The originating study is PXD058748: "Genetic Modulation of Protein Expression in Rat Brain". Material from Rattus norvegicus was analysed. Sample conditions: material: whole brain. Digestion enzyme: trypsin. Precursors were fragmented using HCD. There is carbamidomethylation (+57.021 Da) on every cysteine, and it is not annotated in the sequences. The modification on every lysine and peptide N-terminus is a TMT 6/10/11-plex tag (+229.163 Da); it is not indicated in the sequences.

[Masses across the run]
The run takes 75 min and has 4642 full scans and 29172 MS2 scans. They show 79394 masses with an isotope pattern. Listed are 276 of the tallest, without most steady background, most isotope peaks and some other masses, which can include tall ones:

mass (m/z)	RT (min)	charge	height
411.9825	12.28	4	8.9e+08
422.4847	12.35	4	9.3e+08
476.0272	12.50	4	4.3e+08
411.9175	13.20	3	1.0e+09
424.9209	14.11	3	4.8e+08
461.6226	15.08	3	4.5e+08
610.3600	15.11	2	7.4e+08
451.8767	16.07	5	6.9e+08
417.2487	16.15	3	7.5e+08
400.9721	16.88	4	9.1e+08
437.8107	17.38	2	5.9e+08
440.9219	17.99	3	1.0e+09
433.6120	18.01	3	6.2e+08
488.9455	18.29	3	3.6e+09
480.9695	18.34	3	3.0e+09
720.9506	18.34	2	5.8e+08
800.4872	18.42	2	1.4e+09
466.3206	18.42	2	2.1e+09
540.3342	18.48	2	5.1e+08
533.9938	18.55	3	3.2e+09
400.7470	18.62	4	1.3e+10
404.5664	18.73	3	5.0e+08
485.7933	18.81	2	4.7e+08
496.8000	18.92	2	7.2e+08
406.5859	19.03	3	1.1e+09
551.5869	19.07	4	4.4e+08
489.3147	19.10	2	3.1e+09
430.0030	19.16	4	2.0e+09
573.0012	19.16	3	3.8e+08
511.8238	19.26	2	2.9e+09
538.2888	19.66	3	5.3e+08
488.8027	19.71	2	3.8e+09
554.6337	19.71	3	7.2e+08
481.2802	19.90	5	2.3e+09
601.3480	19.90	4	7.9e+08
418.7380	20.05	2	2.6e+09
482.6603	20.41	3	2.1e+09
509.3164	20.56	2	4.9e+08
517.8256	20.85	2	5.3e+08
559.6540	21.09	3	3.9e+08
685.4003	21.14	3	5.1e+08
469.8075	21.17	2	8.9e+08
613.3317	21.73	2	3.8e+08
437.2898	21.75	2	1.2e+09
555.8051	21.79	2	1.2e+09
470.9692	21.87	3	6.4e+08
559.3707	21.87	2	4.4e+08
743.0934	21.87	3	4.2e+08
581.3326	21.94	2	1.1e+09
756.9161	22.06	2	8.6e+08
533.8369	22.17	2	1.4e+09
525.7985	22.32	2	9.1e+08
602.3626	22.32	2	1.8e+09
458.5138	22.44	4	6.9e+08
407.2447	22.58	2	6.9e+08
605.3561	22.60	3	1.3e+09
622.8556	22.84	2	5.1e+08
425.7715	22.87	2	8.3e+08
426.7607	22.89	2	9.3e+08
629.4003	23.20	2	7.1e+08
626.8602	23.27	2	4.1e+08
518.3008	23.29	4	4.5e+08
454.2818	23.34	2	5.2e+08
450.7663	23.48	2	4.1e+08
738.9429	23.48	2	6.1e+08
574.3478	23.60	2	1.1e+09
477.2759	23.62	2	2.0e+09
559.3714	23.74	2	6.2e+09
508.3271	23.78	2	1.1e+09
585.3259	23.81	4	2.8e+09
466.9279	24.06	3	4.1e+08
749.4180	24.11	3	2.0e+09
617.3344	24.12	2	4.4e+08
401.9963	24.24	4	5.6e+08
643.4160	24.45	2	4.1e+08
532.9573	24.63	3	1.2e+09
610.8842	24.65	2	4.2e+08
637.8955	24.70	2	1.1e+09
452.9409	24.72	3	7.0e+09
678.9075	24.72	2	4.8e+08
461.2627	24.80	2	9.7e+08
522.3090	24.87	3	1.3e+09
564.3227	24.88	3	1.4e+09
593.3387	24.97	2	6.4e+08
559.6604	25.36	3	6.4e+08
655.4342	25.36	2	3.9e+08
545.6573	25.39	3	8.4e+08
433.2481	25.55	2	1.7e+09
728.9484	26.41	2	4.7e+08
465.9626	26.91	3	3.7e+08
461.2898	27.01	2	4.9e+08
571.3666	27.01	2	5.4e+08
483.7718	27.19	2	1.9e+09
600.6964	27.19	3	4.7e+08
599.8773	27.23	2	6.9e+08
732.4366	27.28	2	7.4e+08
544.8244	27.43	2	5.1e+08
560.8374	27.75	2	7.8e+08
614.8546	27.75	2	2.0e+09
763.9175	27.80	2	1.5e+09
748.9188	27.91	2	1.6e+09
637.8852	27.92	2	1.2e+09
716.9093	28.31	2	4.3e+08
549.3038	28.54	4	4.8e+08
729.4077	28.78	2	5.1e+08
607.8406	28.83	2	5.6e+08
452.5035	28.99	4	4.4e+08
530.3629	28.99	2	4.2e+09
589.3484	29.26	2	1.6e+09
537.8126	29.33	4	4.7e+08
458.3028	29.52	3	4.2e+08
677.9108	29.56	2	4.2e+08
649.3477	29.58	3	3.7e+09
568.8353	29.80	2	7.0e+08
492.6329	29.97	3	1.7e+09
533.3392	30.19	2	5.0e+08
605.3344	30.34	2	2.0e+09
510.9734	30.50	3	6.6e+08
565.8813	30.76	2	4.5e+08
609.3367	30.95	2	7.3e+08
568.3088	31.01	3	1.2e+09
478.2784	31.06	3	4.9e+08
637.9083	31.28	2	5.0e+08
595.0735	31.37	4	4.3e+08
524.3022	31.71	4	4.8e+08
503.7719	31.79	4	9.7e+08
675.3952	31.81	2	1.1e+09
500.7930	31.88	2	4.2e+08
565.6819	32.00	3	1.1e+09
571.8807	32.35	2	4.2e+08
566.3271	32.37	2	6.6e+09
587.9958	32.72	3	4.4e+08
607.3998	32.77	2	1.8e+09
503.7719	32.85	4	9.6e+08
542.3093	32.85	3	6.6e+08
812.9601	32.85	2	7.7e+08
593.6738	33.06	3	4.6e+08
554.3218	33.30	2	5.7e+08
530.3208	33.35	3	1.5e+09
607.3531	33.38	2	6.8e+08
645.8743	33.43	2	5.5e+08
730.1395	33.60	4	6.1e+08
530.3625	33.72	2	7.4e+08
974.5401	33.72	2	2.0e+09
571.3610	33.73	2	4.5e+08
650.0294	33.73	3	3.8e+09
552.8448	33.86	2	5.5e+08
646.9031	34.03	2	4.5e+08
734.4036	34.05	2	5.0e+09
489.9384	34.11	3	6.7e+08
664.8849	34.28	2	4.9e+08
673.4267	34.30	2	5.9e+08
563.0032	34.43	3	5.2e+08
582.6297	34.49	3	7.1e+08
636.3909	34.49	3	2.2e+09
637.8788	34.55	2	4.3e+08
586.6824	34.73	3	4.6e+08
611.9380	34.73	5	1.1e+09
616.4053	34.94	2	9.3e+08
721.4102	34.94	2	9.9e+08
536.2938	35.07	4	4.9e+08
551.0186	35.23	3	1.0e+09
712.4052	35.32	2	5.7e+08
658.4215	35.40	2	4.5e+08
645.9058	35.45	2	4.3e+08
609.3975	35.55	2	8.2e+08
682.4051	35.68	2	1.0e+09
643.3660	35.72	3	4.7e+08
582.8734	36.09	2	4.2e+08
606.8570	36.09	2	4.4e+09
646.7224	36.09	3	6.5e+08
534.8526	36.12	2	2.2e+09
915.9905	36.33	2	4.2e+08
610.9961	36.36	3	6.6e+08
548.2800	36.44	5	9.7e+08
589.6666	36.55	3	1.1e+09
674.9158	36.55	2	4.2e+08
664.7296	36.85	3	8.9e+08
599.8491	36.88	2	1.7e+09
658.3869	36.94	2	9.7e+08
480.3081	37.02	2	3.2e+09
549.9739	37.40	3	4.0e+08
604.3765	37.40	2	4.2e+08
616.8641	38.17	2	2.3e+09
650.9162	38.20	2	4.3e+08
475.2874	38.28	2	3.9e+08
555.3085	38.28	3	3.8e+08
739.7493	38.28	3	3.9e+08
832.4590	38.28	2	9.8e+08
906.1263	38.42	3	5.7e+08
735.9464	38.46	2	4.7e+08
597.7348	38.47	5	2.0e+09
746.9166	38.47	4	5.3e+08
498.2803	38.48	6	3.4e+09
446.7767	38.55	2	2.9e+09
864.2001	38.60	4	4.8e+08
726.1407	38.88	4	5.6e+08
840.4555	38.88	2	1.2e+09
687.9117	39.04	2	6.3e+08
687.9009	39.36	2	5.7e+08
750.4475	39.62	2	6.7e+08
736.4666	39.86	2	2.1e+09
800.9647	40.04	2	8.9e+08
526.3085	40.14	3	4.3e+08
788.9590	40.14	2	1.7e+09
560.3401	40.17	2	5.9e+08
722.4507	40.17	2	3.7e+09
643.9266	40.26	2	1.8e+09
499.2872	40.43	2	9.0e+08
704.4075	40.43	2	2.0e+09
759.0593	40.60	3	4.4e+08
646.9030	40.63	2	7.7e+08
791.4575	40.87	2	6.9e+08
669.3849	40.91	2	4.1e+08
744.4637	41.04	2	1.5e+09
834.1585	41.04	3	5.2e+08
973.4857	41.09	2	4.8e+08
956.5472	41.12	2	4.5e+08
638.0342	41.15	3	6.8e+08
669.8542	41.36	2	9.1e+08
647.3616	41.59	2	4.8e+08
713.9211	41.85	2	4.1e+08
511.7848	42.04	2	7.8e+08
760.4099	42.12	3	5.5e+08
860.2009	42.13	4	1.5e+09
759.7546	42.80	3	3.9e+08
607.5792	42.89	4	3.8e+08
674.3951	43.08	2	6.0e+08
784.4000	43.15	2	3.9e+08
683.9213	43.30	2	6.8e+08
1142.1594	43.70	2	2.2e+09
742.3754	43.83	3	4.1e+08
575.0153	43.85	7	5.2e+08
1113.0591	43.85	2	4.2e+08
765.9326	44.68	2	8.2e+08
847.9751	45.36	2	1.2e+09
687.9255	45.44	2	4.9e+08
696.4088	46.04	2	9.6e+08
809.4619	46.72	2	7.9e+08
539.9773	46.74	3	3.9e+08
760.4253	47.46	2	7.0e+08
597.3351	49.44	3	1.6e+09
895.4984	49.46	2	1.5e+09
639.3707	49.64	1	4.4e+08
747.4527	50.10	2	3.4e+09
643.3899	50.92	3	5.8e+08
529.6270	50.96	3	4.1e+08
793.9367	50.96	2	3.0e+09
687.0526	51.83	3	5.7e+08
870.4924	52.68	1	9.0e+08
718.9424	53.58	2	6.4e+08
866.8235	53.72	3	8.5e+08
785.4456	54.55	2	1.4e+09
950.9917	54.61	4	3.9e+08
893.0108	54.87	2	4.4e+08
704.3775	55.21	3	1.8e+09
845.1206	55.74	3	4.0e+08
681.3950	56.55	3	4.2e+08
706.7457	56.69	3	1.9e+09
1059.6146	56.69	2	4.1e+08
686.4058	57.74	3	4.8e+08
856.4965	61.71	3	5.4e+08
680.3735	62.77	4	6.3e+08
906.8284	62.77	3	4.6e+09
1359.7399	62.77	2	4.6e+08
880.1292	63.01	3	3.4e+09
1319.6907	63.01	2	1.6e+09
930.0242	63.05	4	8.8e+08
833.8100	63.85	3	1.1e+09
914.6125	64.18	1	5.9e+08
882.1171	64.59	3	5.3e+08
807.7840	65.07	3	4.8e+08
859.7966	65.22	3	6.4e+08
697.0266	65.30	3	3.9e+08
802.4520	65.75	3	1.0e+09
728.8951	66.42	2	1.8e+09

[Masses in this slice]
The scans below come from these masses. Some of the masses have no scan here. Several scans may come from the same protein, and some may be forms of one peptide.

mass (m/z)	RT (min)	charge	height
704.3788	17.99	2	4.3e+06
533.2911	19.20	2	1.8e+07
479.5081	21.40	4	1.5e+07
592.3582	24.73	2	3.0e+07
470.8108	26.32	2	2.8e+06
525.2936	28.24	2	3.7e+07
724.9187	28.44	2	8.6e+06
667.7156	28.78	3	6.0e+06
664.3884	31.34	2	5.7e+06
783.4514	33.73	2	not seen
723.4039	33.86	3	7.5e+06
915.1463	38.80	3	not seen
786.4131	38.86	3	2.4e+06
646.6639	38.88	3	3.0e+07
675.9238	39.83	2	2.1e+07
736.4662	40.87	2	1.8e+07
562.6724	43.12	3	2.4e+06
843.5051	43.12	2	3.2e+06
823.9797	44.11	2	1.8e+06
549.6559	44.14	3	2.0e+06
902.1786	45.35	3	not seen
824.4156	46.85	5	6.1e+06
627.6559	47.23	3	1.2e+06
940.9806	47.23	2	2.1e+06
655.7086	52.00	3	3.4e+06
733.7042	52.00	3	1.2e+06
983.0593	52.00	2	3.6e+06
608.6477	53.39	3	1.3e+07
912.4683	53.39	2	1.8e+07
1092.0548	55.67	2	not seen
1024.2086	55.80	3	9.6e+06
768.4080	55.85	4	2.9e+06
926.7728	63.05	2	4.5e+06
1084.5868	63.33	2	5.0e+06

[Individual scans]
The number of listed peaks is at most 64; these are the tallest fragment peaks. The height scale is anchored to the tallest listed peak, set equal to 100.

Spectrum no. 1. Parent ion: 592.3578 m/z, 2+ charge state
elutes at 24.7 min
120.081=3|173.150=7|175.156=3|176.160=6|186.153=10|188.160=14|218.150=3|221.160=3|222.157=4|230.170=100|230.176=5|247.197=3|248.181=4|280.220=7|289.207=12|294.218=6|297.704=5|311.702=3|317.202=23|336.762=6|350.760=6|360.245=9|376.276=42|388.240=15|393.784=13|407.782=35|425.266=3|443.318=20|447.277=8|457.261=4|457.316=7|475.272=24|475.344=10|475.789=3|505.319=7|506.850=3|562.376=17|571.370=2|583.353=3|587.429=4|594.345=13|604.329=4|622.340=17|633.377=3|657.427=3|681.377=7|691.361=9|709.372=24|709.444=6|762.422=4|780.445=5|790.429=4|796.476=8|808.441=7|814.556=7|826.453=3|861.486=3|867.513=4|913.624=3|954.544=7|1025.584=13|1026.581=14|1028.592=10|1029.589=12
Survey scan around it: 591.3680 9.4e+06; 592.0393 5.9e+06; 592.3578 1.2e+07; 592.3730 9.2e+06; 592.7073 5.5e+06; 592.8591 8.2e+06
Fragment annotation:
mz,ion
376.276,y1 +K
475.344,y2 +V
562.376,y3 +S
709.444,y4 +F
796.476,y5 +S
867.513,y6 +A
317.202,b1 +S
388.240,b2 +A
475.272,b3 +S
622.340,b4 +F
709.372,b5 +S
808.441,b6 +V
457.261,b3-H2O
604.329,b4-H2O
691.361,b5-H2O
790.429,b6-H2O
289.207,a1
360.245,a2
447.277,a3
594.345,a4
681.377,a5
780.445,a6
583.353,precursor-H2O++
120.081,imm. F
230.170,whole tag
Peptide call: SASFSVK
Estimated confidence: near certain, 99%
Source protein: Calmodulin-regulated spectrin-associated protein 2 (Camsap2, D4AEC2)
Another precursor seems to contribute: KLNVVEQEK (3+, m/z 592.04): y2 505.319, y3 633.377, y4 762.422, b3 814.556, y5 861.486, b4 913.624

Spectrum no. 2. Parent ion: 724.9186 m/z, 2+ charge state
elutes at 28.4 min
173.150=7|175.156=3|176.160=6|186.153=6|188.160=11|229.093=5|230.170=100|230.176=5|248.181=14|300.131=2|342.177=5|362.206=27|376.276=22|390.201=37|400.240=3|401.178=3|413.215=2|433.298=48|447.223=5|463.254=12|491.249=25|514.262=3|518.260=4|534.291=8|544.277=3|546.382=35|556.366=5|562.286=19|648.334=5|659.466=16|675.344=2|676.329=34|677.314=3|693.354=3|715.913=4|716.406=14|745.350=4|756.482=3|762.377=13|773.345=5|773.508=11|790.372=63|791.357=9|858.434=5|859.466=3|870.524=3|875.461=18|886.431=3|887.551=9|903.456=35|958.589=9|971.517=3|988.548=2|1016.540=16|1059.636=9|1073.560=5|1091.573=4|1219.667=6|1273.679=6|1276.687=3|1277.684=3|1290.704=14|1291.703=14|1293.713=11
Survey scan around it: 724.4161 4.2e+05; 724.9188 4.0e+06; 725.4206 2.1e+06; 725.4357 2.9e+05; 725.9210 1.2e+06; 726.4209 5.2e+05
Fragment annotation:
mz,ion
376.276,y1 +K
433.298,y2 +G
546.382,y3 +L
659.466,y4 +L
773.508,y5 +N
887.551,y6 +N
958.589,y7 +A
1059.636,y8 +T
390.201,b1 +C
491.249,b2 +T
562.286,b3 +A
676.329,b4 +N
790.372,b5 +N
903.456,b6 +L
1016.540,b7 +L
1073.560,b8 +G
756.482,y5-NH3
870.524,y6-NH3
544.277,b3-H2O
773.345,b5-NH3
886.431,b6-NH3
362.206,a1
463.254,a2
534.291,a3
648.334,a4
762.377,a5
875.461,a6
988.548,a7
715.913,precursor-H2O++
716.406,precursor-NH3++
229.093,internal NN
300.131,internal ANN
342.177,internal NNL
401.178,internal TANN
413.215,internal ANNL
230.170,whole tag
Peptide call: CTANNLLGK
Estimated confidence: near certain, 99%
Source protein: Neural cell adhesion molecule L1-like protein (Chl1, M0RC17)

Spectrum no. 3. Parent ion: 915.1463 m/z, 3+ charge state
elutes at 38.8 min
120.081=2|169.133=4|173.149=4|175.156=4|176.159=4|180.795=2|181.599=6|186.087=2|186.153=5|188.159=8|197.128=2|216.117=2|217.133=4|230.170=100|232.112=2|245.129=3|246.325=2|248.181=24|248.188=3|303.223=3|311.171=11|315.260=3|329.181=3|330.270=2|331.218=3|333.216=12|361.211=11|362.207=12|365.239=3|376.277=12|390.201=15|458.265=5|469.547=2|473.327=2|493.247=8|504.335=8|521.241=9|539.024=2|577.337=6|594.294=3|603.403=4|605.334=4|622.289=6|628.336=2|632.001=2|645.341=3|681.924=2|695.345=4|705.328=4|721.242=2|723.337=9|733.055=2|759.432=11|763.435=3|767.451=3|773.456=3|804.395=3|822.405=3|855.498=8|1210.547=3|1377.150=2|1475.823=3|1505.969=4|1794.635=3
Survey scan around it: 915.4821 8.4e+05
Fragment annotation:
mz,ion
376.277,y1 +K
504.335,y2 +Q
603.403,y3 +V
763.435,y4 +C
767.451,y9++
390.201,b1 +C
521.241,b2 +M
622.289,b3 +T
723.337,b4 +T
822.405,b5 +V
1210.547,b8 +SWD
705.328,b4-H2O
804.395,b5-H2O
362.207,a1
493.247,a2
594.294,a3
695.345,a4
645.341,internal DGDK
230.170,whole tag
Peptide call: CMTTVSWDGDKLQCVQK
Estimated confidence: near certain, 99%
Source protein: Retinol-binding protein 1 (Rbp1, P02696)

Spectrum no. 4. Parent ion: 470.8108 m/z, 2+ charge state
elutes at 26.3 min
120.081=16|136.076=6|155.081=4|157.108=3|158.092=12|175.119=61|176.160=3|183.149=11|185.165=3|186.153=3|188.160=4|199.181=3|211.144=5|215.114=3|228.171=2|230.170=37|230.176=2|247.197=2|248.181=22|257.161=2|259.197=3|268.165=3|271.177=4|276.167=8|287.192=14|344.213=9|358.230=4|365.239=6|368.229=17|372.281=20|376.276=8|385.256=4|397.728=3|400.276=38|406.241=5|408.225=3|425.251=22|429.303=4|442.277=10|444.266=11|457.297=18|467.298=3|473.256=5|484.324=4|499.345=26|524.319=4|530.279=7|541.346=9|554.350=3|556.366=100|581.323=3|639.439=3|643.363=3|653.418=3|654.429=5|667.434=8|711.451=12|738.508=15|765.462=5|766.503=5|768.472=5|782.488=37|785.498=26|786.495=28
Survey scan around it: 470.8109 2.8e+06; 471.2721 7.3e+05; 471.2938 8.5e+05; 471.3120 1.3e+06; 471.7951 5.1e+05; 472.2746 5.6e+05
Fragment annotation:
mz,ion
175.119,y1 +R
385.256,y3 +PL
442.277,y4 +G
541.346,y5 +V
271.177,y5++
654.429,y6 +L
287.192,b1 +G
400.276,b2 +L
499.345,b3 +V
556.366,b4 +G
653.418,b5 +P
766.503,b6 +L
157.108,y1-H2O
158.092,y1-NH3
368.229,y3-NH3
425.251,y4-NH3
524.319,y5-NH3
259.197,a1
372.281,a2
738.508,a6
155.081,internal GP
183.149,internal PL-CO
211.144,internal PL
268.165,internal GPL
230.170,whole tag
Peptide call: GLVGPLR
Estimated confidence: near certain, 99%
Source protein: Peroxisomal biogenesis factor 26 (Pex26, A6ILB8)

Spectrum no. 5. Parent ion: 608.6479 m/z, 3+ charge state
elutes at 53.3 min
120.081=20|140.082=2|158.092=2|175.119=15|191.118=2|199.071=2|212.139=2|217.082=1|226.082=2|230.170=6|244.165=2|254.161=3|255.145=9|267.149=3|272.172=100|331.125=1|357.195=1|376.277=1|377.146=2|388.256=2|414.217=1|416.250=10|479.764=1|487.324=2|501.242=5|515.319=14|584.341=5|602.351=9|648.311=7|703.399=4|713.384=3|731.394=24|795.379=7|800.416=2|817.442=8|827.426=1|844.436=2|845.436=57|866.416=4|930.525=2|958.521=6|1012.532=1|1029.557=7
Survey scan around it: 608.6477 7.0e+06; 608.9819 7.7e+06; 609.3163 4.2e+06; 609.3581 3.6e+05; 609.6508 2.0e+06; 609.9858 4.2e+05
Fragment annotation:
mz,ion
175.119,y1 +R
272.172,y2 +P
501.242,y5 +GGD
648.311,y6 +F
795.379,y7 +F
866.416,y8 +A
416.250,b1 +W
515.319,b2 +V
602.351,b3 +S
731.394,b4 +E
845.436,b5 +N
958.521,b6 +I
1029.557,b7 +A
158.092,y1-NH3
254.161,y2-H2O
255.145,y2-NH3
584.341,b3-H2O
713.384,b4-H2O
827.426,b5-H2O
1012.532,b7-NH3
388.256,a1
487.324,a2
703.399,a4
817.442,a5
930.525,a6
199.071,internal SE-H2O
217.082,internal SE
331.125,internal SEN
377.146,internal FGGD
120.081,imm. F
230.170,whole tag
Peptide call: WVSENIAFFGGDPR
Estimated confidence: near certain, 99%
Source protein: Neuroligin-3 (Nlgn3, Q62889)

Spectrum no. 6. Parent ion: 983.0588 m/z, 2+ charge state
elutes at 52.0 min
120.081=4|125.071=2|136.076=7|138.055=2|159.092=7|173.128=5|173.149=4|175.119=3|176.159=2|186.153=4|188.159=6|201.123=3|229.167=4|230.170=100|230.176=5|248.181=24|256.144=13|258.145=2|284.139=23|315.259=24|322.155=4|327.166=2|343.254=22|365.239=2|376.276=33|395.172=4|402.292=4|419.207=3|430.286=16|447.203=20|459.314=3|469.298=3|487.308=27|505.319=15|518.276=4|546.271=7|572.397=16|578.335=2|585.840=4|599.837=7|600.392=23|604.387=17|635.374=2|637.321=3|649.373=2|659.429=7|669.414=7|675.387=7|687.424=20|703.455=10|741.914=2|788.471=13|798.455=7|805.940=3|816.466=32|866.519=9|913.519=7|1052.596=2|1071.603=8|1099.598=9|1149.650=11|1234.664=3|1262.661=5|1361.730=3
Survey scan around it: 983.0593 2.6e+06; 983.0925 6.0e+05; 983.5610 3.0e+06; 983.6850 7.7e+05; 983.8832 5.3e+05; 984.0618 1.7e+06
Fragment annotation:
mz,ion
376.276,y1 +K
505.319,y2 +E
604.387,y3 +V
703.455,y4 +V
866.519,y5 +Y
1052.596,y6 +W
1149.650,y7 +P
343.254,b1 +I
430.286,b2 +S
487.308,b3 +G
600.392,b4 +L
687.424,b5 +S
816.466,b6 +E
913.519,b7 +P
1099.598,b8 +W
1262.661,b9 +Y
1361.730,b10 +V
469.298,b3-H2O
669.414,b5-H2O
798.455,b6-H2O
315.259,a1
402.292,a2
459.314,a3
572.397,a4
659.429,a5
788.471,a6
1071.603,a8
1234.664,a9
173.128,internal LS-CO
201.123,internal LS
256.144,internal PW-CO
258.145,internal SGL
284.139,internal PW
447.203,internal PWY
546.271,internal PWYV
136.076,imm. Y
159.092,imm. W
230.170,whole tag
Peptide call: ISGLSEPWYVVEK
Estimated confidence: near certain, 99%
Source protein: Mitochondrial tRNA-specific 2-thiouridylase 1 (Trmu, B1WC37)

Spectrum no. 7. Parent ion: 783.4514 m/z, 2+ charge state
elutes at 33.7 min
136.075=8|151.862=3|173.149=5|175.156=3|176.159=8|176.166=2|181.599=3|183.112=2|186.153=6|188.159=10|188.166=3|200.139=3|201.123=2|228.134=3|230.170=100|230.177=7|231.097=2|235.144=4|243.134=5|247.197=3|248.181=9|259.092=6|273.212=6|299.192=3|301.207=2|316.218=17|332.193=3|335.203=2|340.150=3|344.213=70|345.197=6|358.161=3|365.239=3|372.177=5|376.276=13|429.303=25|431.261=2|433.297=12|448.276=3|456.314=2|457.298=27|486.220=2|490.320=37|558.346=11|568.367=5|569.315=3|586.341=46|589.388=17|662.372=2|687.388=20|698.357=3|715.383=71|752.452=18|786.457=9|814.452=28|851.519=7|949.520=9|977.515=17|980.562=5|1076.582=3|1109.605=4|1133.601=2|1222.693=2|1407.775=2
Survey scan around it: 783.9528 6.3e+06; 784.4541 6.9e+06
Fragment annotation:
mz,ion
376.276,y1 +K
433.297,y2 +G
490.320,y3 +G
589.388,y4 +V
752.452,y5 +Y
851.519,y6 +V
980.562,y7 +E
1109.605,y8 +E
1222.693,y9 +I
344.213,b1 +N
457.298,b2 +I
586.341,b3 +E
715.383,b4 +E
814.452,b5 +V
977.515,b6 +Y
1076.582,b7 +V
1133.601,b8 +G
569.315,b3-NH3
698.357,b4-NH3
316.218,a1
429.303,a2
558.346,a3
687.388,a4
786.457,a5
949.520,a6
231.097,internal EE-CO
243.134,internal IE
259.092,internal EE
340.150,internal EEV-H2O
358.161,internal EEV
372.177,internal IEE
136.075,imm. Y
230.170,whole tag
Peptide call: NIEEVYVGGK
Estimated confidence: near certain, 99%
Source protein: Guanine deaminase (Gda, Q9WTT6)

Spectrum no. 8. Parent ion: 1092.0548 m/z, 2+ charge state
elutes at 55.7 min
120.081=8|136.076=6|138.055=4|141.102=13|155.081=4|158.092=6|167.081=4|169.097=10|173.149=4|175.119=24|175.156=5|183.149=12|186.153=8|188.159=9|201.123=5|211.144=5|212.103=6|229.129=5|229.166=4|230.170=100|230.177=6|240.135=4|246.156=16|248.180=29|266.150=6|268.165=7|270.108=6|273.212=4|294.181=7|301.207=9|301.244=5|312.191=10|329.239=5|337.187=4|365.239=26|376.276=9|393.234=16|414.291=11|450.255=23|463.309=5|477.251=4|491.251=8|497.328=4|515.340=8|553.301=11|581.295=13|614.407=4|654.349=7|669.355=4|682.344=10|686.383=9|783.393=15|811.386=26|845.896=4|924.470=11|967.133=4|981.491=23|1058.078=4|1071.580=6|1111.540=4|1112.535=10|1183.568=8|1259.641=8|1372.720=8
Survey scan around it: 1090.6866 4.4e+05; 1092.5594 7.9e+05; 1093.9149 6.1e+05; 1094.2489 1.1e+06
Fragment annotation:
mz,ion
175.119,y1 +R
246.156,y2 +A
686.383,y6
1071.580,y10
1259.641,y12 +GM
1372.720,y13 +I
393.234,b1 +Y
450.255,b2 +G
581.295,b3 +M
682.344,b4 +T
811.386,b5 +E
924.470,b6 +I
981.491,b7 +G
1112.535,b8 +M
1183.568,b9 +A
158.092,y1-NH3
229.129,y2-NH3
669.355,y6-NH3
783.393,y7-NH3
365.239,a1
553.301,a3
654.349,a4
183.149,internal PL-CO
201.123,internal LS
211.144,internal PL
212.103,internal NP
294.181,internal PLT-H2O
312.191,internal PLT
136.076,imm. Y
230.170,whole tag
Peptide call: YGMTEIGMALSNPLTEAR
Estimated confidence: near certain, 99%
Source protein: Acyl-CoA synthetase family member 3 (Acsf3, D3ZUX7)

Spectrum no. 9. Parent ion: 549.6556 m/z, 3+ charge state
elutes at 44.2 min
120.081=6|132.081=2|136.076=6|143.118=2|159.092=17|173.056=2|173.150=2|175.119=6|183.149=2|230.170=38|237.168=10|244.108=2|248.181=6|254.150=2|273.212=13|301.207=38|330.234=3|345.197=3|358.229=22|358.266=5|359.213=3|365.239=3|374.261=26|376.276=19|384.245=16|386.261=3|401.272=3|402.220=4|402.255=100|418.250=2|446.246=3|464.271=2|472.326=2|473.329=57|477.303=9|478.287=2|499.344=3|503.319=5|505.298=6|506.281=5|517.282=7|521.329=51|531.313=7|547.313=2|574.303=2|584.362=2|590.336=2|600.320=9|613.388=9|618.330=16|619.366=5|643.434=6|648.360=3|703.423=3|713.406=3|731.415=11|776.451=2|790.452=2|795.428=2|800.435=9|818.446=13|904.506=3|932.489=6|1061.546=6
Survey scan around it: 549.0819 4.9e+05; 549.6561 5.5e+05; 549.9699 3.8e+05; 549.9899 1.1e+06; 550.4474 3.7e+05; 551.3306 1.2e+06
Fragment annotation:
mz,ion
376.276,y1 +K
473.329,y2 +P
237.168,y2++
643.434,y4 +GL
345.197,b1 +D
446.246,b2 +T
517.282,b3 +A
618.330,b4 +T
731.415,b5 +L
818.446,b6 +S
1061.546,b8 +WG
358.266,y1-H2O
600.320,b4-H2O
713.406,b5-H2O
800.435,b6-H2O
418.250,a2
590.336,a4
703.423,a5
790.452,a6
159.092,imm. W
230.170,whole tag
Peptide call: DTATLSWGLPK
Estimated confidence: near certain, 99%
Source protein: Neural cell adhesion molecule L1-like protein (Chl1, M0RC17)

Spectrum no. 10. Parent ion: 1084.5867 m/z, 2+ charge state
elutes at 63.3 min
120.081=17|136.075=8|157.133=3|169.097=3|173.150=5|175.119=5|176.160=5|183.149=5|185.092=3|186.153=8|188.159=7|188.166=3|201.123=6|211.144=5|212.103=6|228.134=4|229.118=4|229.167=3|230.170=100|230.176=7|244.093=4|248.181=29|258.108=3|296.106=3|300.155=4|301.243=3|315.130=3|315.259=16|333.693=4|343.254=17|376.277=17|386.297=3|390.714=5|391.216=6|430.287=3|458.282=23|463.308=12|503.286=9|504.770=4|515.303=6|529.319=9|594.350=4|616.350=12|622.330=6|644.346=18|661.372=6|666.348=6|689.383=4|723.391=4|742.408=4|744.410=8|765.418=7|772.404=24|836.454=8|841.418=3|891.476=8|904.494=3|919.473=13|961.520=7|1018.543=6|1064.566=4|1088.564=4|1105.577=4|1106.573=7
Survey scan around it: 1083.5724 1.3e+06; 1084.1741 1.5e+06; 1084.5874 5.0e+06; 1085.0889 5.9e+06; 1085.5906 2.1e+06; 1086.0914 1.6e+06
Fragment annotation:
mz,ion
376.277,y1 +K
463.308,y2 +S
594.350,y3 +M
723.391,y4 +E
343.254,b1 +L
458.282,b2 +D
515.303,b3 +G
644.346,b4 +E
772.404,b5 +Q
919.473,b6 +F
1018.543,b7 +V
1105.577,b8 +S
616.350,y9-H2O++
315.259,a1
430.287,a2
744.410,a5
891.476,a6
315.130,internal GEQ
120.081,imm. F
230.170,whole tag
Peptide call: LDGEQFVSLLNEMSK
Estimated confidence: near certain, 99%
Source protein: ATP-binding cassette, subfamily A (ABC1), member 8a (Abca8a, D3ZCF8)

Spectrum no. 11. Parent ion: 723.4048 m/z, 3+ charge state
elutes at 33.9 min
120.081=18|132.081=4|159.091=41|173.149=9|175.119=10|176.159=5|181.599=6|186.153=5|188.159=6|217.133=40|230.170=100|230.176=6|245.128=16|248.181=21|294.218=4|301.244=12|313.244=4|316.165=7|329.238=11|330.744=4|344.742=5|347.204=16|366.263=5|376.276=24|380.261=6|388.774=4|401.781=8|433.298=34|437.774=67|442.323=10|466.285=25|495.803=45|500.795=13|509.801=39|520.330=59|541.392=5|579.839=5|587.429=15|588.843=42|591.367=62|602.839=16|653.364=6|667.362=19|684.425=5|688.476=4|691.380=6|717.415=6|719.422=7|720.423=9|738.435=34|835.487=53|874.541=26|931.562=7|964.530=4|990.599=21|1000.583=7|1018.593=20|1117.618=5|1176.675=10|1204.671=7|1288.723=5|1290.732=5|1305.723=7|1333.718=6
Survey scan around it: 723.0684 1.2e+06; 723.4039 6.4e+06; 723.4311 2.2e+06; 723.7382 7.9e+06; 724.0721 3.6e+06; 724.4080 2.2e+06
Fragment annotation:
mz,ion
376.276,y1 +K
433.298,y2 +G
520.330,y3 +S
591.367,y4 +A
738.435,y5 +F
835.487,y6 +P
964.530,y7 +E
587.429,b1 +K
294.218,b1++
688.476,b2 +T
344.742,b2++
380.261,b3++ +A
874.541,b4 +D
437.774,b4++
931.562,b5 +G
466.285,b5++
1018.593,b6 +S
509.801,b6++
1204.671,b7 +W
602.839,b7++
1333.718,b8 +E
667.362,b8++
720.423,y5-H2O
1000.583,b6-H2O
500.795,b6-H2O++
990.599,a6
1176.675,a7
1305.723,a8
217.133,internal PF-CO
245.128,internal PF
316.165,internal PFA
120.081,imm. F
159.091,imm. W
230.170,whole tag
Peptide call: KTADGSWEPFASGK
Estimated confidence: near certain, 99%
Source protein: Transthyretin (Ttr, P02767)

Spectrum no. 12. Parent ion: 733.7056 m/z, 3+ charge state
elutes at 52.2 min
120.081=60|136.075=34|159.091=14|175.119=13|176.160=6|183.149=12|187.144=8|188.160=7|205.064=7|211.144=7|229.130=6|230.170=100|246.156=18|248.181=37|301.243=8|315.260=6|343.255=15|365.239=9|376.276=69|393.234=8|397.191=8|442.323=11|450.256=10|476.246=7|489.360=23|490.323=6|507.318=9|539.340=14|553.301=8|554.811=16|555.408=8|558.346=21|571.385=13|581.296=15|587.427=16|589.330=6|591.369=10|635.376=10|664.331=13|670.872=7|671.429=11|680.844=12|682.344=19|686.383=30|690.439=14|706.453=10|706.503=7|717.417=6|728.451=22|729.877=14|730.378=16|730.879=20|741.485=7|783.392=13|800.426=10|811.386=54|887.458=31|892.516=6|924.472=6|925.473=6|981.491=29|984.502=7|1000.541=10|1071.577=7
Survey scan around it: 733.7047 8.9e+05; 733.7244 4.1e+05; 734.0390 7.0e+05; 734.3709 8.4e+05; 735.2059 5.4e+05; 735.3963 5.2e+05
Relative to scan 8, the neutral mass is about 16.00 Da heavier. Recurring here: scan 8's b4, b5, b6, b7, y1, y2, y6 and y10.
Fragment annotation:
mz,ion
175.119,y1 +R
246.156,y2 +A
476.246,y4 +TE
589.330,y5 +L
686.383,y6 +P
800.426,y7 +N
887.458,y8 +S
1000.541,y9 +L
1071.577,y10 +A
393.234,b1 +Y
450.256,b2 +G
581.296,b3 +M
682.344,b4 +T
811.386,b5 +E
924.472,b6 +I
981.491,b7 +G
229.130,y2-NH3
783.392,y7-NH3
664.331,b4-H2O
365.239,a1
553.301,a3
136.075,imm. Y
230.170,whole tag
925.473,b6 M+1
Peptide call: YGMTEIGM[Oxidation]ALSNPLTEAR
Estimated confidence: near certain, 99%
Source protein: Acyl-CoA synthetase family member 3 (Acsf3, D3ZUX7)

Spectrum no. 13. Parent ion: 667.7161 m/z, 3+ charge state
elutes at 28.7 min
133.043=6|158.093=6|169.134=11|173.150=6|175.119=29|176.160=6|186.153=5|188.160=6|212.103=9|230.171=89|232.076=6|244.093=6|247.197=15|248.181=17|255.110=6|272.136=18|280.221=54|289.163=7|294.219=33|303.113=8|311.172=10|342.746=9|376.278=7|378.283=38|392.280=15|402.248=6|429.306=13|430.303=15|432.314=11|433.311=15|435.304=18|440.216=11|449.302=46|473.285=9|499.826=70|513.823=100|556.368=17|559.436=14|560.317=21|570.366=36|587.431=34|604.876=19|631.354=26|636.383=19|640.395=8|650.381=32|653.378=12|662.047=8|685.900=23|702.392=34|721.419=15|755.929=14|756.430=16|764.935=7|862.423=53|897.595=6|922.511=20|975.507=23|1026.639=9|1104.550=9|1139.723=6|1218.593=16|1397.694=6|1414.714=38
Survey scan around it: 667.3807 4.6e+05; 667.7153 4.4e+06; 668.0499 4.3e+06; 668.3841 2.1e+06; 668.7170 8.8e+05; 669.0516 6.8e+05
Fragment annotation:
mz,ion
175.119,y1 +R
289.163,y2 +N
402.248,y3 +L
473.285,y4 +A
560.317,y5 +S
631.354,y6 +A
702.392,y7 +A
862.423,y8 +C
975.507,y9 +L
1104.550,y10 +E
1218.593,y11 +N
1414.714,y13 +PV
587.431,b1 +K
294.219,b1++
342.746,b2++ +P
392.280,b3++ +V
897.595,b4 +N
449.302,b4++
1026.639,b5 +E
513.823,b5++
1139.723,b6 +L
570.366,b6++
650.381,b7++ +C
685.900,b8++ +A
721.419,b9++ +A
764.935,b10++ +S
158.093,y1-NH3
272.136,y2-NH3
1397.694,y13-NH3
755.929,b10-H2O++
559.436,a1
662.047,precursor-NH3+++
232.076,internal CA
244.093,internal NE
303.113,internal CAA
311.172,internal PVN
440.216,internal PVNE
133.043,imm. C(cam)
230.171,whole tag
756.430,b10-H2O++ M+1
Peptide call: KPVNELCAASALNR
Estimated confidence: near certain, 99%
Source protein: Transforming growth factor, beta receptor associated protein 1 (Tgfbrap1, A0A0G2JV19)

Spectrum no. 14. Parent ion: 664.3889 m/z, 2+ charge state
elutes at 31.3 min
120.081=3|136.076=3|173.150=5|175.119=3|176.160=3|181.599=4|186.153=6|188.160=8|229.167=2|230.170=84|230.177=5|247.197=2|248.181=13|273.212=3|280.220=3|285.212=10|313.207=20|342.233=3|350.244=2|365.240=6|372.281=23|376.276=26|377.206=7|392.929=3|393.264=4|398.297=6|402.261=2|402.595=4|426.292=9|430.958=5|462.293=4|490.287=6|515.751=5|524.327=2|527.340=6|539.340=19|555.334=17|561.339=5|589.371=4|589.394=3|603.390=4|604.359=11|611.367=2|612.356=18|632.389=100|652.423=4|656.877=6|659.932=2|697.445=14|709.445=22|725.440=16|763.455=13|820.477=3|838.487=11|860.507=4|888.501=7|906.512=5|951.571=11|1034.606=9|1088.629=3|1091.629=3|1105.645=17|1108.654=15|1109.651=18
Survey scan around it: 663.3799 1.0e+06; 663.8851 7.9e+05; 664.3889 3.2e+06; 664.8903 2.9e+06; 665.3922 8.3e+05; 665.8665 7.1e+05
Fragment annotation:
mz,ion
376.276,y1 +K
539.340,y2 +Y
652.423,y3 +L
709.445,y4 +G
838.487,y5 +E
951.571,y6 +I
377.206,b1 +M[Oxidation]
490.287,b2 +I
820.477,y5-H2O
426.292,b2-CH4SO
555.334,b3-CH4SO
612.356,b4-CH4SO
725.440,b5-CH4SO
888.501,b6-CH4SO
462.293,a2
632.389,precursor-CH4SO++
136.076,imm. Y
230.170,whole tag
Peptide call: M[Oxidation]IEGLYK
Estimated confidence: near certain, 99%
Source protein: Calmodulin-regulated spectrin-associated protein 2 (Camsap2, D4AEC2)

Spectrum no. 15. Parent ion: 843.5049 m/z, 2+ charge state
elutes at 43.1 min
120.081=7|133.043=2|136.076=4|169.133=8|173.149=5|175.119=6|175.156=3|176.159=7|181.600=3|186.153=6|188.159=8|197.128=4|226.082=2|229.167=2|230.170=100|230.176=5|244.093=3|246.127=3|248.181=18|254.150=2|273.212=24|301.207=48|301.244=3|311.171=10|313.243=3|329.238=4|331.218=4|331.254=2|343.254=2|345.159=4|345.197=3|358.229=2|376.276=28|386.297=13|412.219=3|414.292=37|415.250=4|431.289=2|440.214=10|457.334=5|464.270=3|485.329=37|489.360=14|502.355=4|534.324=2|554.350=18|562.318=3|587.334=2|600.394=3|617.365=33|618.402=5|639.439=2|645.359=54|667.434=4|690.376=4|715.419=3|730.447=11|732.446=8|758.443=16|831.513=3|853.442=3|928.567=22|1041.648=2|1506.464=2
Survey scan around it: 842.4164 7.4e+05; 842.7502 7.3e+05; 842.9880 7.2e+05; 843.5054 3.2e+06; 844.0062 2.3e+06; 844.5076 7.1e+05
Fragment annotation:
mz,ion
376.276,y1 +K
489.360,y2 +L
618.402,y3 +E
732.446,y4 +N
831.513,y5 +V
928.567,y6 +P
1041.648,y7 +I
301.207,b1 +A
414.292,b2 +L
485.329,b3 +A
645.359,b4 +C
758.443,b5 +I
600.394,y3-H2O
715.419,y4-NH3
273.212,a1
386.297,a2
457.334,a3
617.365,a4
730.447,a5
169.133,internal PV-CO
197.128,internal PV
226.082,internal NE-H2O
244.093,internal NE
311.171,internal PVN
345.159,internal LAC
440.214,internal PVNE
133.043,imm. C(cam)
230.170,whole tag
Peptide call: ALACIPVNELK
Estimated confidence: near certain, 99%
Source protein: Peptide-N(4)-(N-acetyl-beta-glucosaminyl)asparagine amidase (Ngly1, Q5XI55)

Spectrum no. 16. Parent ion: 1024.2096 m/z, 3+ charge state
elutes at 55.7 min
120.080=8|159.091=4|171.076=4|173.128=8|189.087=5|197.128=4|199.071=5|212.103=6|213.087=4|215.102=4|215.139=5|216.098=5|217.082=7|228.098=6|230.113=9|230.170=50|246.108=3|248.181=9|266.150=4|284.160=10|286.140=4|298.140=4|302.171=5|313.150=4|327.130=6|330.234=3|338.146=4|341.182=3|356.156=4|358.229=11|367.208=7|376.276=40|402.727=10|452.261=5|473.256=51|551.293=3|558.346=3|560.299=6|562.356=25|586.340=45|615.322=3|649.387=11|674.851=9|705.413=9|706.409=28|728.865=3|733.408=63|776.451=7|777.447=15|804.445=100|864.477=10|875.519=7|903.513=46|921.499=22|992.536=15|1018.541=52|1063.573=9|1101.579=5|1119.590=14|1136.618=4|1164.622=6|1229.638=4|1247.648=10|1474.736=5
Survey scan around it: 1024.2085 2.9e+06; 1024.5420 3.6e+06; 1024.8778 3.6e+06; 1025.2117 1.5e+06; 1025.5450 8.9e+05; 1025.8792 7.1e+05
Fragment annotation:
mz,ion
376.276,y1 +K
562.356,y2 +W
649.387,y3 +S
706.409,y4 +G
777.447,y5 +A
864.477,y6 +S
921.499,y7 +G
992.536,y8 +A
1063.573,y9 +A
1164.622,y10 +T
358.229,b1 +Q
473.256,b2 +D
586.340,b3 +L
733.408,b4 +F
804.445,b5 +A
903.513,b6 +V
1018.541,b7 +D
1119.590,b8 +T
1247.648,b9 +Q
1101.579,b8-H2O
1229.638,b9-H2O
1474.736,b12-H2O
330.234,a1
558.346,a3
705.413,a4
776.451,a5
875.519,a6
171.076,internal TS-H2O
189.087,internal TS
197.128,internal IT-H2O
199.071,internal DT-H2O
212.103,internal TQ-H2O
215.102,internal VD
215.139,internal IT
216.098,internal AGS
217.082,internal DT
228.098,internal TGS-H2O
230.113,internal TQ
246.108,internal TGS
284.160,internal SIT-H2O
286.140,internal AVD
302.171,internal SIT
120.080,imm. F
159.091,imm. W
230.170,whole tag
Peptide call: QDLFAVDTQTGSITSLTAAGSAGSWK
Estimated confidence: near certain, 99%
Source protein: Acylamino-acid-releasing enzyme (Apeh, P13676)

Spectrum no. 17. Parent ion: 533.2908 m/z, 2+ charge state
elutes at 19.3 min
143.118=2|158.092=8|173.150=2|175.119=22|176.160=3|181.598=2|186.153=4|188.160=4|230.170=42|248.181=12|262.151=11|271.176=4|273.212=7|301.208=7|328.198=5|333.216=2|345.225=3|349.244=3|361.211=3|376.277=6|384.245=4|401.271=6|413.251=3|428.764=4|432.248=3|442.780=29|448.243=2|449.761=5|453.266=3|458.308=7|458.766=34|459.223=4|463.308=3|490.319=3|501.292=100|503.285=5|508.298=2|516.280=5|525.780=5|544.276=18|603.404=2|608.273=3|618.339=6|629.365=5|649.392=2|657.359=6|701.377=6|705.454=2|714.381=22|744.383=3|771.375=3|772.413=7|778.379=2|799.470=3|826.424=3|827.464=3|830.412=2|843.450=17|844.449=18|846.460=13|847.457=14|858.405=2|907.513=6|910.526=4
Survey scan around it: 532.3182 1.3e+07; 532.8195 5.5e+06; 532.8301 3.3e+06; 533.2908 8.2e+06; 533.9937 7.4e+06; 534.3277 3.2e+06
Fragment annotation:
mz,ion
175.119,y1 +R
345.225,y3 +GL
458.308,y4 +I
618.339,y5 +C
301.208,b1 +A
448.243,b2 +M[Oxidation]
608.273,b3 +C
778.379,b5 +IG
158.092,y1-NH3
271.176,y2-NH3
328.198,y3-NH3
701.377,y6-CH4SO
384.245,b2-CH4SO
544.276,b3-CH4SO
657.359,b4-CH4SO
714.381,b5-CH4SO
827.464,b6-CH4SO
273.212,a1
501.292,precursor-CH4SO++
230.170,whole tag
Peptide call: AM[Oxidation]CIGLR
Estimated confidence: very likely, 90%
Source protein: ADP-ribosylhydrolase ARH1 (Adprh, Q02589)

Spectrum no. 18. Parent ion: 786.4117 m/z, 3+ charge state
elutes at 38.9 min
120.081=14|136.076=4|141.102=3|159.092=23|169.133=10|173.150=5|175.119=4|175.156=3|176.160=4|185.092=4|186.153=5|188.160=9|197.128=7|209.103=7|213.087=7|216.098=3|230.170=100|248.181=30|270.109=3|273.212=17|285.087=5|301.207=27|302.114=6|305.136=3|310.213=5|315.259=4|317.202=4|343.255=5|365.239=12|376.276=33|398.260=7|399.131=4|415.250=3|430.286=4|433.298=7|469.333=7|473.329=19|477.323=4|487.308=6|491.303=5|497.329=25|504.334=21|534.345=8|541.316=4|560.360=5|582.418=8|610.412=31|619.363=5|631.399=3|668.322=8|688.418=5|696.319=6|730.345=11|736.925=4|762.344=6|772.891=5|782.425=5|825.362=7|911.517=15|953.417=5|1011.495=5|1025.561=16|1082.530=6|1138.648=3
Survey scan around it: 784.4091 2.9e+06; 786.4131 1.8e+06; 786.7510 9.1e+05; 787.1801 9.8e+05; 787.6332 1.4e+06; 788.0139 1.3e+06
Fragment annotation:
mz,ion
376.276,y1 +K
504.334,y2 +Q
619.363,y3 +D
782.425,y4 +Y
1011.495,y6 +ND
1082.530,y7 +A
301.207,b1 +A
398.260,b2 +P
497.329,b3 +V
610.412,b4 +I
911.517,b6 +WD
1025.561,b7 +N
1138.648,b8 +I
487.308,y2-NH3
273.212,a1
469.333,a3
582.418,a4
310.213,internal PVI
136.076,imm. Y
159.092,imm. W
230.170,whole tag
Peptide call: APVIWDNIHANDYDQK
Estimated confidence: near certain, 99%
Source protein: Protein O-GlcNAcase (Oga, Q8VIJ5)

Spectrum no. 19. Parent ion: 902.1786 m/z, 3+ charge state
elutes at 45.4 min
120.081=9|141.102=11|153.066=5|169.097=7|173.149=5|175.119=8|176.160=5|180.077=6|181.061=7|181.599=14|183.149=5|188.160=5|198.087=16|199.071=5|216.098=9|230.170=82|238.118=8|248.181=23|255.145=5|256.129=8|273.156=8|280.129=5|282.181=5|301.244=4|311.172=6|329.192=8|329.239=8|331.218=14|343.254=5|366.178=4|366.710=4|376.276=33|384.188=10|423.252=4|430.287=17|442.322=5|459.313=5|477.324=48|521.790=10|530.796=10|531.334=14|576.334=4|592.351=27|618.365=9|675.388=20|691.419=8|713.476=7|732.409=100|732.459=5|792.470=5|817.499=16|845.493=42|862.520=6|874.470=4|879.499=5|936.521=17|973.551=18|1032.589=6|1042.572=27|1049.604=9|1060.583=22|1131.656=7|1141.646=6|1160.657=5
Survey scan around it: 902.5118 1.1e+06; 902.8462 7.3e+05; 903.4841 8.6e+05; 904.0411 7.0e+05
Fragment annotation:
mz,ion
376.276,y1 +K
477.324,y2 +T
592.351,y3 +D
691.419,y4 +V
792.470,y5 +T
879.499,y6 +S
936.521,y7 +G
1049.604,y8 +L
331.218,b1 +T
430.287,b2 +V
531.334,b3 +T
618.365,b4 +S
675.388,b5 +G
732.409,b6 +G
845.493,b7 +I
973.551,b8 +Q
1060.583,b9 +S
459.313,y2-H2O
1042.572,b9-H2O
1141.646,b10-H2O
817.499,a7
1032.589,a9
141.102,internal PA-CO
169.097,internal PA
198.087,internal QS-H2O
216.098,internal QS
238.118,internal PAS-H2O
256.129,internal PAS
282.181,internal LPA
384.188,internal PASQ
230.170,whole tag
Peptide call: TVTSGGIQSVLPASQLGSTVDTK
Estimated confidence: near certain, 99%
Source protein: Rab11 family-interacting protein 5 (Rab11fip5, A0A0G2K1W1)

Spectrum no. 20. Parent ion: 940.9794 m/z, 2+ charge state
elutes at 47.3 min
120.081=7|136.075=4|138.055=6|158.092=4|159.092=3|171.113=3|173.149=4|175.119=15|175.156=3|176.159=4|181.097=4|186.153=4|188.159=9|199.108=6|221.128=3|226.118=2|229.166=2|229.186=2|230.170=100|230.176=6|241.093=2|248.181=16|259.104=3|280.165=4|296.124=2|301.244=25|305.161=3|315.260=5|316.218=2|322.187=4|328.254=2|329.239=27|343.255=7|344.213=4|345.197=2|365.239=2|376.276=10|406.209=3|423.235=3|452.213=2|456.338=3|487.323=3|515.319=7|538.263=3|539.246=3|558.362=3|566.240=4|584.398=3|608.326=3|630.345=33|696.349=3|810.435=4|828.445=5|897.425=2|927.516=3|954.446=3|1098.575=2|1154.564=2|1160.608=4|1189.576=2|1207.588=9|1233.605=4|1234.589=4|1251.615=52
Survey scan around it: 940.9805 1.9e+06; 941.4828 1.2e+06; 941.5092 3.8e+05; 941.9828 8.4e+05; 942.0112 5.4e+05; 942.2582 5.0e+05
Fragment annotation:
mz,ion
175.119,y1 +R
322.187,y2 +F
423.235,y3 +T
696.349,y5 +LC
897.425,y7 +NS
954.446,y8 +G
1154.564,y10 +TV
1251.615,y11 +P
329.239,b1 +V
515.319,b2 +W
630.345,b3 +D
828.445,b5 +PT
927.516,b6 +V
1098.575,b8 +GN
158.092,y1-NH3
305.161,y2-NH3
406.209,y3-NH3
566.240,y4-NH3
1233.605,y11-H2O
1234.589,y11-NH3
810.435,b5-H2O
301.244,a1
487.323,a2
171.113,internal PT-CO
181.097,internal PT-H2O
199.108,internal PT
241.093,internal GNS-H2O
259.104,internal GNS
120.081,imm. F
159.092,imm. W
230.170,whole tag
Peptide call: VWDPTVGNSLCTFR
Estimated confidence: near certain, 99%
Source protein: Peroxisomal targeting signal 2 receptor (Pex7, Q498S5)

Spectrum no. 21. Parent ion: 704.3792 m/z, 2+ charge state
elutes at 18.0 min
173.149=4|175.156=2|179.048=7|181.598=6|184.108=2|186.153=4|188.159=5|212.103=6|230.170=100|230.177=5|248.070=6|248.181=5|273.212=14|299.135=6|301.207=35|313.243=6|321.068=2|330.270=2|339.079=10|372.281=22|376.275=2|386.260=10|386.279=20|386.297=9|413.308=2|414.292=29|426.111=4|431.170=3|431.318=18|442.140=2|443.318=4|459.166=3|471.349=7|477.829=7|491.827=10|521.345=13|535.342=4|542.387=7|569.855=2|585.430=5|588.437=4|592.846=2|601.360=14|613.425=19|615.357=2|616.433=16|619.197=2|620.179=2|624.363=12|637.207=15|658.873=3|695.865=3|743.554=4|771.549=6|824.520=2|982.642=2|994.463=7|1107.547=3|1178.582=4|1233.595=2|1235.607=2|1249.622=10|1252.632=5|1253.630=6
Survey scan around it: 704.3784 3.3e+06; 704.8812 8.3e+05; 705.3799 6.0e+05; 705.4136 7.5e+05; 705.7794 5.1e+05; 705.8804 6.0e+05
Fragment annotation:
mz,ion
179.048,y1 +C
339.079,y2 +C
426.111,y3 +S
637.207,y5 +PN
994.463,y6 +K
1107.547,y7 +L
301.207,b1 +A
414.292,b2 +L
771.549,b3 +K
982.642,b5 +PN
491.827,b5++
535.342,b6++ +S
615.357,b7++ +C
321.068,y2-H2O
619.197,y5-H2O
620.179,y5-NH3
273.212,a1
386.297,a2
743.554,a3
695.865,precursor-NH3++
299.135,internal PNS
459.166,internal PNSC
230.170,whole tag
Peptide call: ALKPNSCC
Estimated confidence: near certain, 99%
Source protein: Uroporphyrinogen III synthase (Uros, Q5XIF2)

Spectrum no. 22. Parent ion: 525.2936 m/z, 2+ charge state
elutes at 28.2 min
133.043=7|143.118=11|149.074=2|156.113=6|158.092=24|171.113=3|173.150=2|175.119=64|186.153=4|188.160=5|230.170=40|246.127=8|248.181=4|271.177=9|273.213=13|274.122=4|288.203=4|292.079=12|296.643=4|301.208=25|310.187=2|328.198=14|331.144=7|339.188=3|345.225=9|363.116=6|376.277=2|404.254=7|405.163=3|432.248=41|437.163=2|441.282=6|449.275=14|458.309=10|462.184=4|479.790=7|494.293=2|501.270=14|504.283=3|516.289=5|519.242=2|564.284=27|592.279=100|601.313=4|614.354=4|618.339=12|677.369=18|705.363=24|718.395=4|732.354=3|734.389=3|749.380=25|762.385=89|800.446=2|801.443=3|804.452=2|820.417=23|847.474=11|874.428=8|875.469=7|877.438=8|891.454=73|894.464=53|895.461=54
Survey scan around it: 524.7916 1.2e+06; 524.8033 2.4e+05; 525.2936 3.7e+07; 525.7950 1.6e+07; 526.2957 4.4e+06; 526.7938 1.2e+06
Compared with scan 17, the neutral mass is about 15.99 Da lighter. Recurring here: scan 17's b1, y1, y3, y4 and y5. Moved by the same mass: scan 17's b2 to 432.248, b3 to 592.279, b5 to 762.385.
Fragment annotation:
mz,ion
175.119,y1 +R
288.203,y2 +L
345.225,y3 +G
458.309,y4 +I
618.339,y5 +C
749.380,y6 +M
301.208,b1 +A
432.248,b2 +M
592.279,b3 +C
705.363,b4 +I
762.385,b5 +G
875.469,b6 +L
158.092,y1-NH3
271.177,y2-NH3
328.198,y3-NH3
441.282,y4-NH3
601.313,y5-NH3
732.354,y6-NH3
273.213,a1
404.254,a2
564.284,a3
677.369,a4
734.389,a5
847.474,a6
516.289,precursor-H2O++
143.118,internal IG-CO
171.113,internal IG
246.127,internal CI-CO
274.122,internal CI
292.079,internal MC
331.144,internal CIG
405.163,internal MCI
462.184,internal MCIG
133.043,imm. C(cam)
230.170,whole tag
Peptide call: AMCIGLR
Estimated confidence: near certain, 99%
Source protein: ADP-ribosylhydrolase ARH1 (Adprh, Q02589)

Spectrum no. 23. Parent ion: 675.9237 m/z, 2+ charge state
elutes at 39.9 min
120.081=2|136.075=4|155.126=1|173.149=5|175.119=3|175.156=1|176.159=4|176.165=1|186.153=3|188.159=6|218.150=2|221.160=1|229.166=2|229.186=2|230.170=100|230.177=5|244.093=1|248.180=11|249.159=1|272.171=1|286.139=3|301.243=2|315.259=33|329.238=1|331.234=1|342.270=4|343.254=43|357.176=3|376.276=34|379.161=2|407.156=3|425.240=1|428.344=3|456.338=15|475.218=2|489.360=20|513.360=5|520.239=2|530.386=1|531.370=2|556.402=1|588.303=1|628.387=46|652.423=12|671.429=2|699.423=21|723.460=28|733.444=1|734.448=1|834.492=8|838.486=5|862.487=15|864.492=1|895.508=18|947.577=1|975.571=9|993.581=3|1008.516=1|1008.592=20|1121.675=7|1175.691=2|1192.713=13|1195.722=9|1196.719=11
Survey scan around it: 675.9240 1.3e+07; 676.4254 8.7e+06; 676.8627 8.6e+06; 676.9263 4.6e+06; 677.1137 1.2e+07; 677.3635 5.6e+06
Fragment annotation:
mz,ion
376.276,y1 +K
489.360,y2 +L
652.423,y3 +Y
723.460,y4 +A
838.486,y5 +D
895.508,y6 +G
1008.592,y7 +I
343.254,b1 +I
456.338,b2 +I
513.360,b3 +G
628.387,b4 +D
699.423,b5 +A
862.487,b6 +Y
975.571,b7 +L
315.259,a1
428.344,a2
671.429,a5
834.492,a6
947.577,a7
244.093,internal GDA
286.139,internal IGD
357.176,internal IGDA
407.156,internal GDAY
136.075,imm. Y
230.170,whole tag
Peptide call: IIGDAYLK
Estimated confidence: near certain, 99%
Source protein: Inositol polyphosphate-5-phosphatase F (Inpp5f, A0A8I5ZLP4)

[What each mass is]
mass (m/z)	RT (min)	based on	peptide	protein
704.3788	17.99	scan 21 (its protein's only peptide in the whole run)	ALKPNSCC	Uros (rests on one peptide)
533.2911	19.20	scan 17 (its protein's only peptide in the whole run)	AM[Oxidation]CIGLR	Adprh (rests on one peptide)
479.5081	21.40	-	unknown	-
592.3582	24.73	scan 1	SASFSVK	Camsap2
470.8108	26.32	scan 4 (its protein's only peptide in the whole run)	GLVGPLR	Pex26 (rests on one peptide)
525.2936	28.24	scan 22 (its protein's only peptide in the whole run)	AMCIGLR	Adprh (rests on one peptide)
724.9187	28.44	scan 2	CTANNLLGK	Chl1
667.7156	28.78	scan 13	KPVNELCAASALNR	Tgfbrap1
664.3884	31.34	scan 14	M[Oxidation]IEGLYK	Camsap2
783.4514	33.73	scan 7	NIEEVYVGGK	Gda
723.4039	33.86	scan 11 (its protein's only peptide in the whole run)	KTADGSWEPFASGK	Ttr (rests on one peptide)
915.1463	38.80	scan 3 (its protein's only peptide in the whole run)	CMTTVSWDGDKLQCVQK	Rbp1 (rests on one peptide)
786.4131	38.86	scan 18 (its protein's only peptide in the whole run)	APVIWDNIHANDYDQK	Oga (rests on one peptide)
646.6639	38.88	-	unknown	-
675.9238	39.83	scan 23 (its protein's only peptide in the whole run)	IIGDAYLK	Inpp5f (rests on one peptide)
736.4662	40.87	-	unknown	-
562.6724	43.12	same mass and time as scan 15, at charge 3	ALACIPVNELK	Ngly1
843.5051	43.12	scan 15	ALACIPVNELK	Ngly1
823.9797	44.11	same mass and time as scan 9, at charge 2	DTATLSWGLPK	Chl1
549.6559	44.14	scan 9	DTATLSWGLPK	Chl1
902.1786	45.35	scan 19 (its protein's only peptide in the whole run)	TVTSGGIQSVLPASQLGSTVDTK	Rab11fip5 (rests on one peptide)
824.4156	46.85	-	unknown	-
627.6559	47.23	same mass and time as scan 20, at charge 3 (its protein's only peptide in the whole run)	VWDPTVGNSLCTFR	Pex7 (rests on one peptide)
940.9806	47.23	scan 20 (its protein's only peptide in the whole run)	VWDPTVGNSLCTFR	Pex7 (rests on one peptide)
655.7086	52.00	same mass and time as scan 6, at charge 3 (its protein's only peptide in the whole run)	ISGLSEPWYVVEK	Trmu (rests on one peptide)
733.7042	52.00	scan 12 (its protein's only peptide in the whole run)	YGMTEIGM[Oxidation]ALSNPLTEAR	Acsf3 (rests on one peptide)
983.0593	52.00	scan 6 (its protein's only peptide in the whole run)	ISGLSEPWYVVEK	Trmu (rests on one peptide)
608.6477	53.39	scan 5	WVSENIAFFGGDPR	Nlgn3
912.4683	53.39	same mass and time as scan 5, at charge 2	WVSENIAFFGGDPR	Nlgn3
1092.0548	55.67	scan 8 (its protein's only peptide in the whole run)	YGMTEIGMALSNPLTEAR	Acsf3 (rests on one peptide)
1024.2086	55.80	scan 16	QDLFAVDTQTGSITSLTAAGSAGSWK	Apeh
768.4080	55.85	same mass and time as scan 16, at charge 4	QDLFAVDTQTGSITSLTAAGSAGSWK	Apeh
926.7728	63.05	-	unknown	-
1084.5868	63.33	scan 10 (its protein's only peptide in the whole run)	LDGEQFVSLLNEMSK	Abca8a (rests on one peptide)

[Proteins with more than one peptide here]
- Scans 1 and 14: 2 peptides of Calmodulin-regulated spectrin-associated protein 2 (Camsap2, D4AEC2). These scans cover residues 960-966 and 1418-1424 of its 1470 residues.
- Scans 2 and 9: 2 peptides of Neural cell adhesion molecule L1-like protein (Chl1, M0RC17). These scans cover residues 325-333 and 945-955 of its 1224 residues.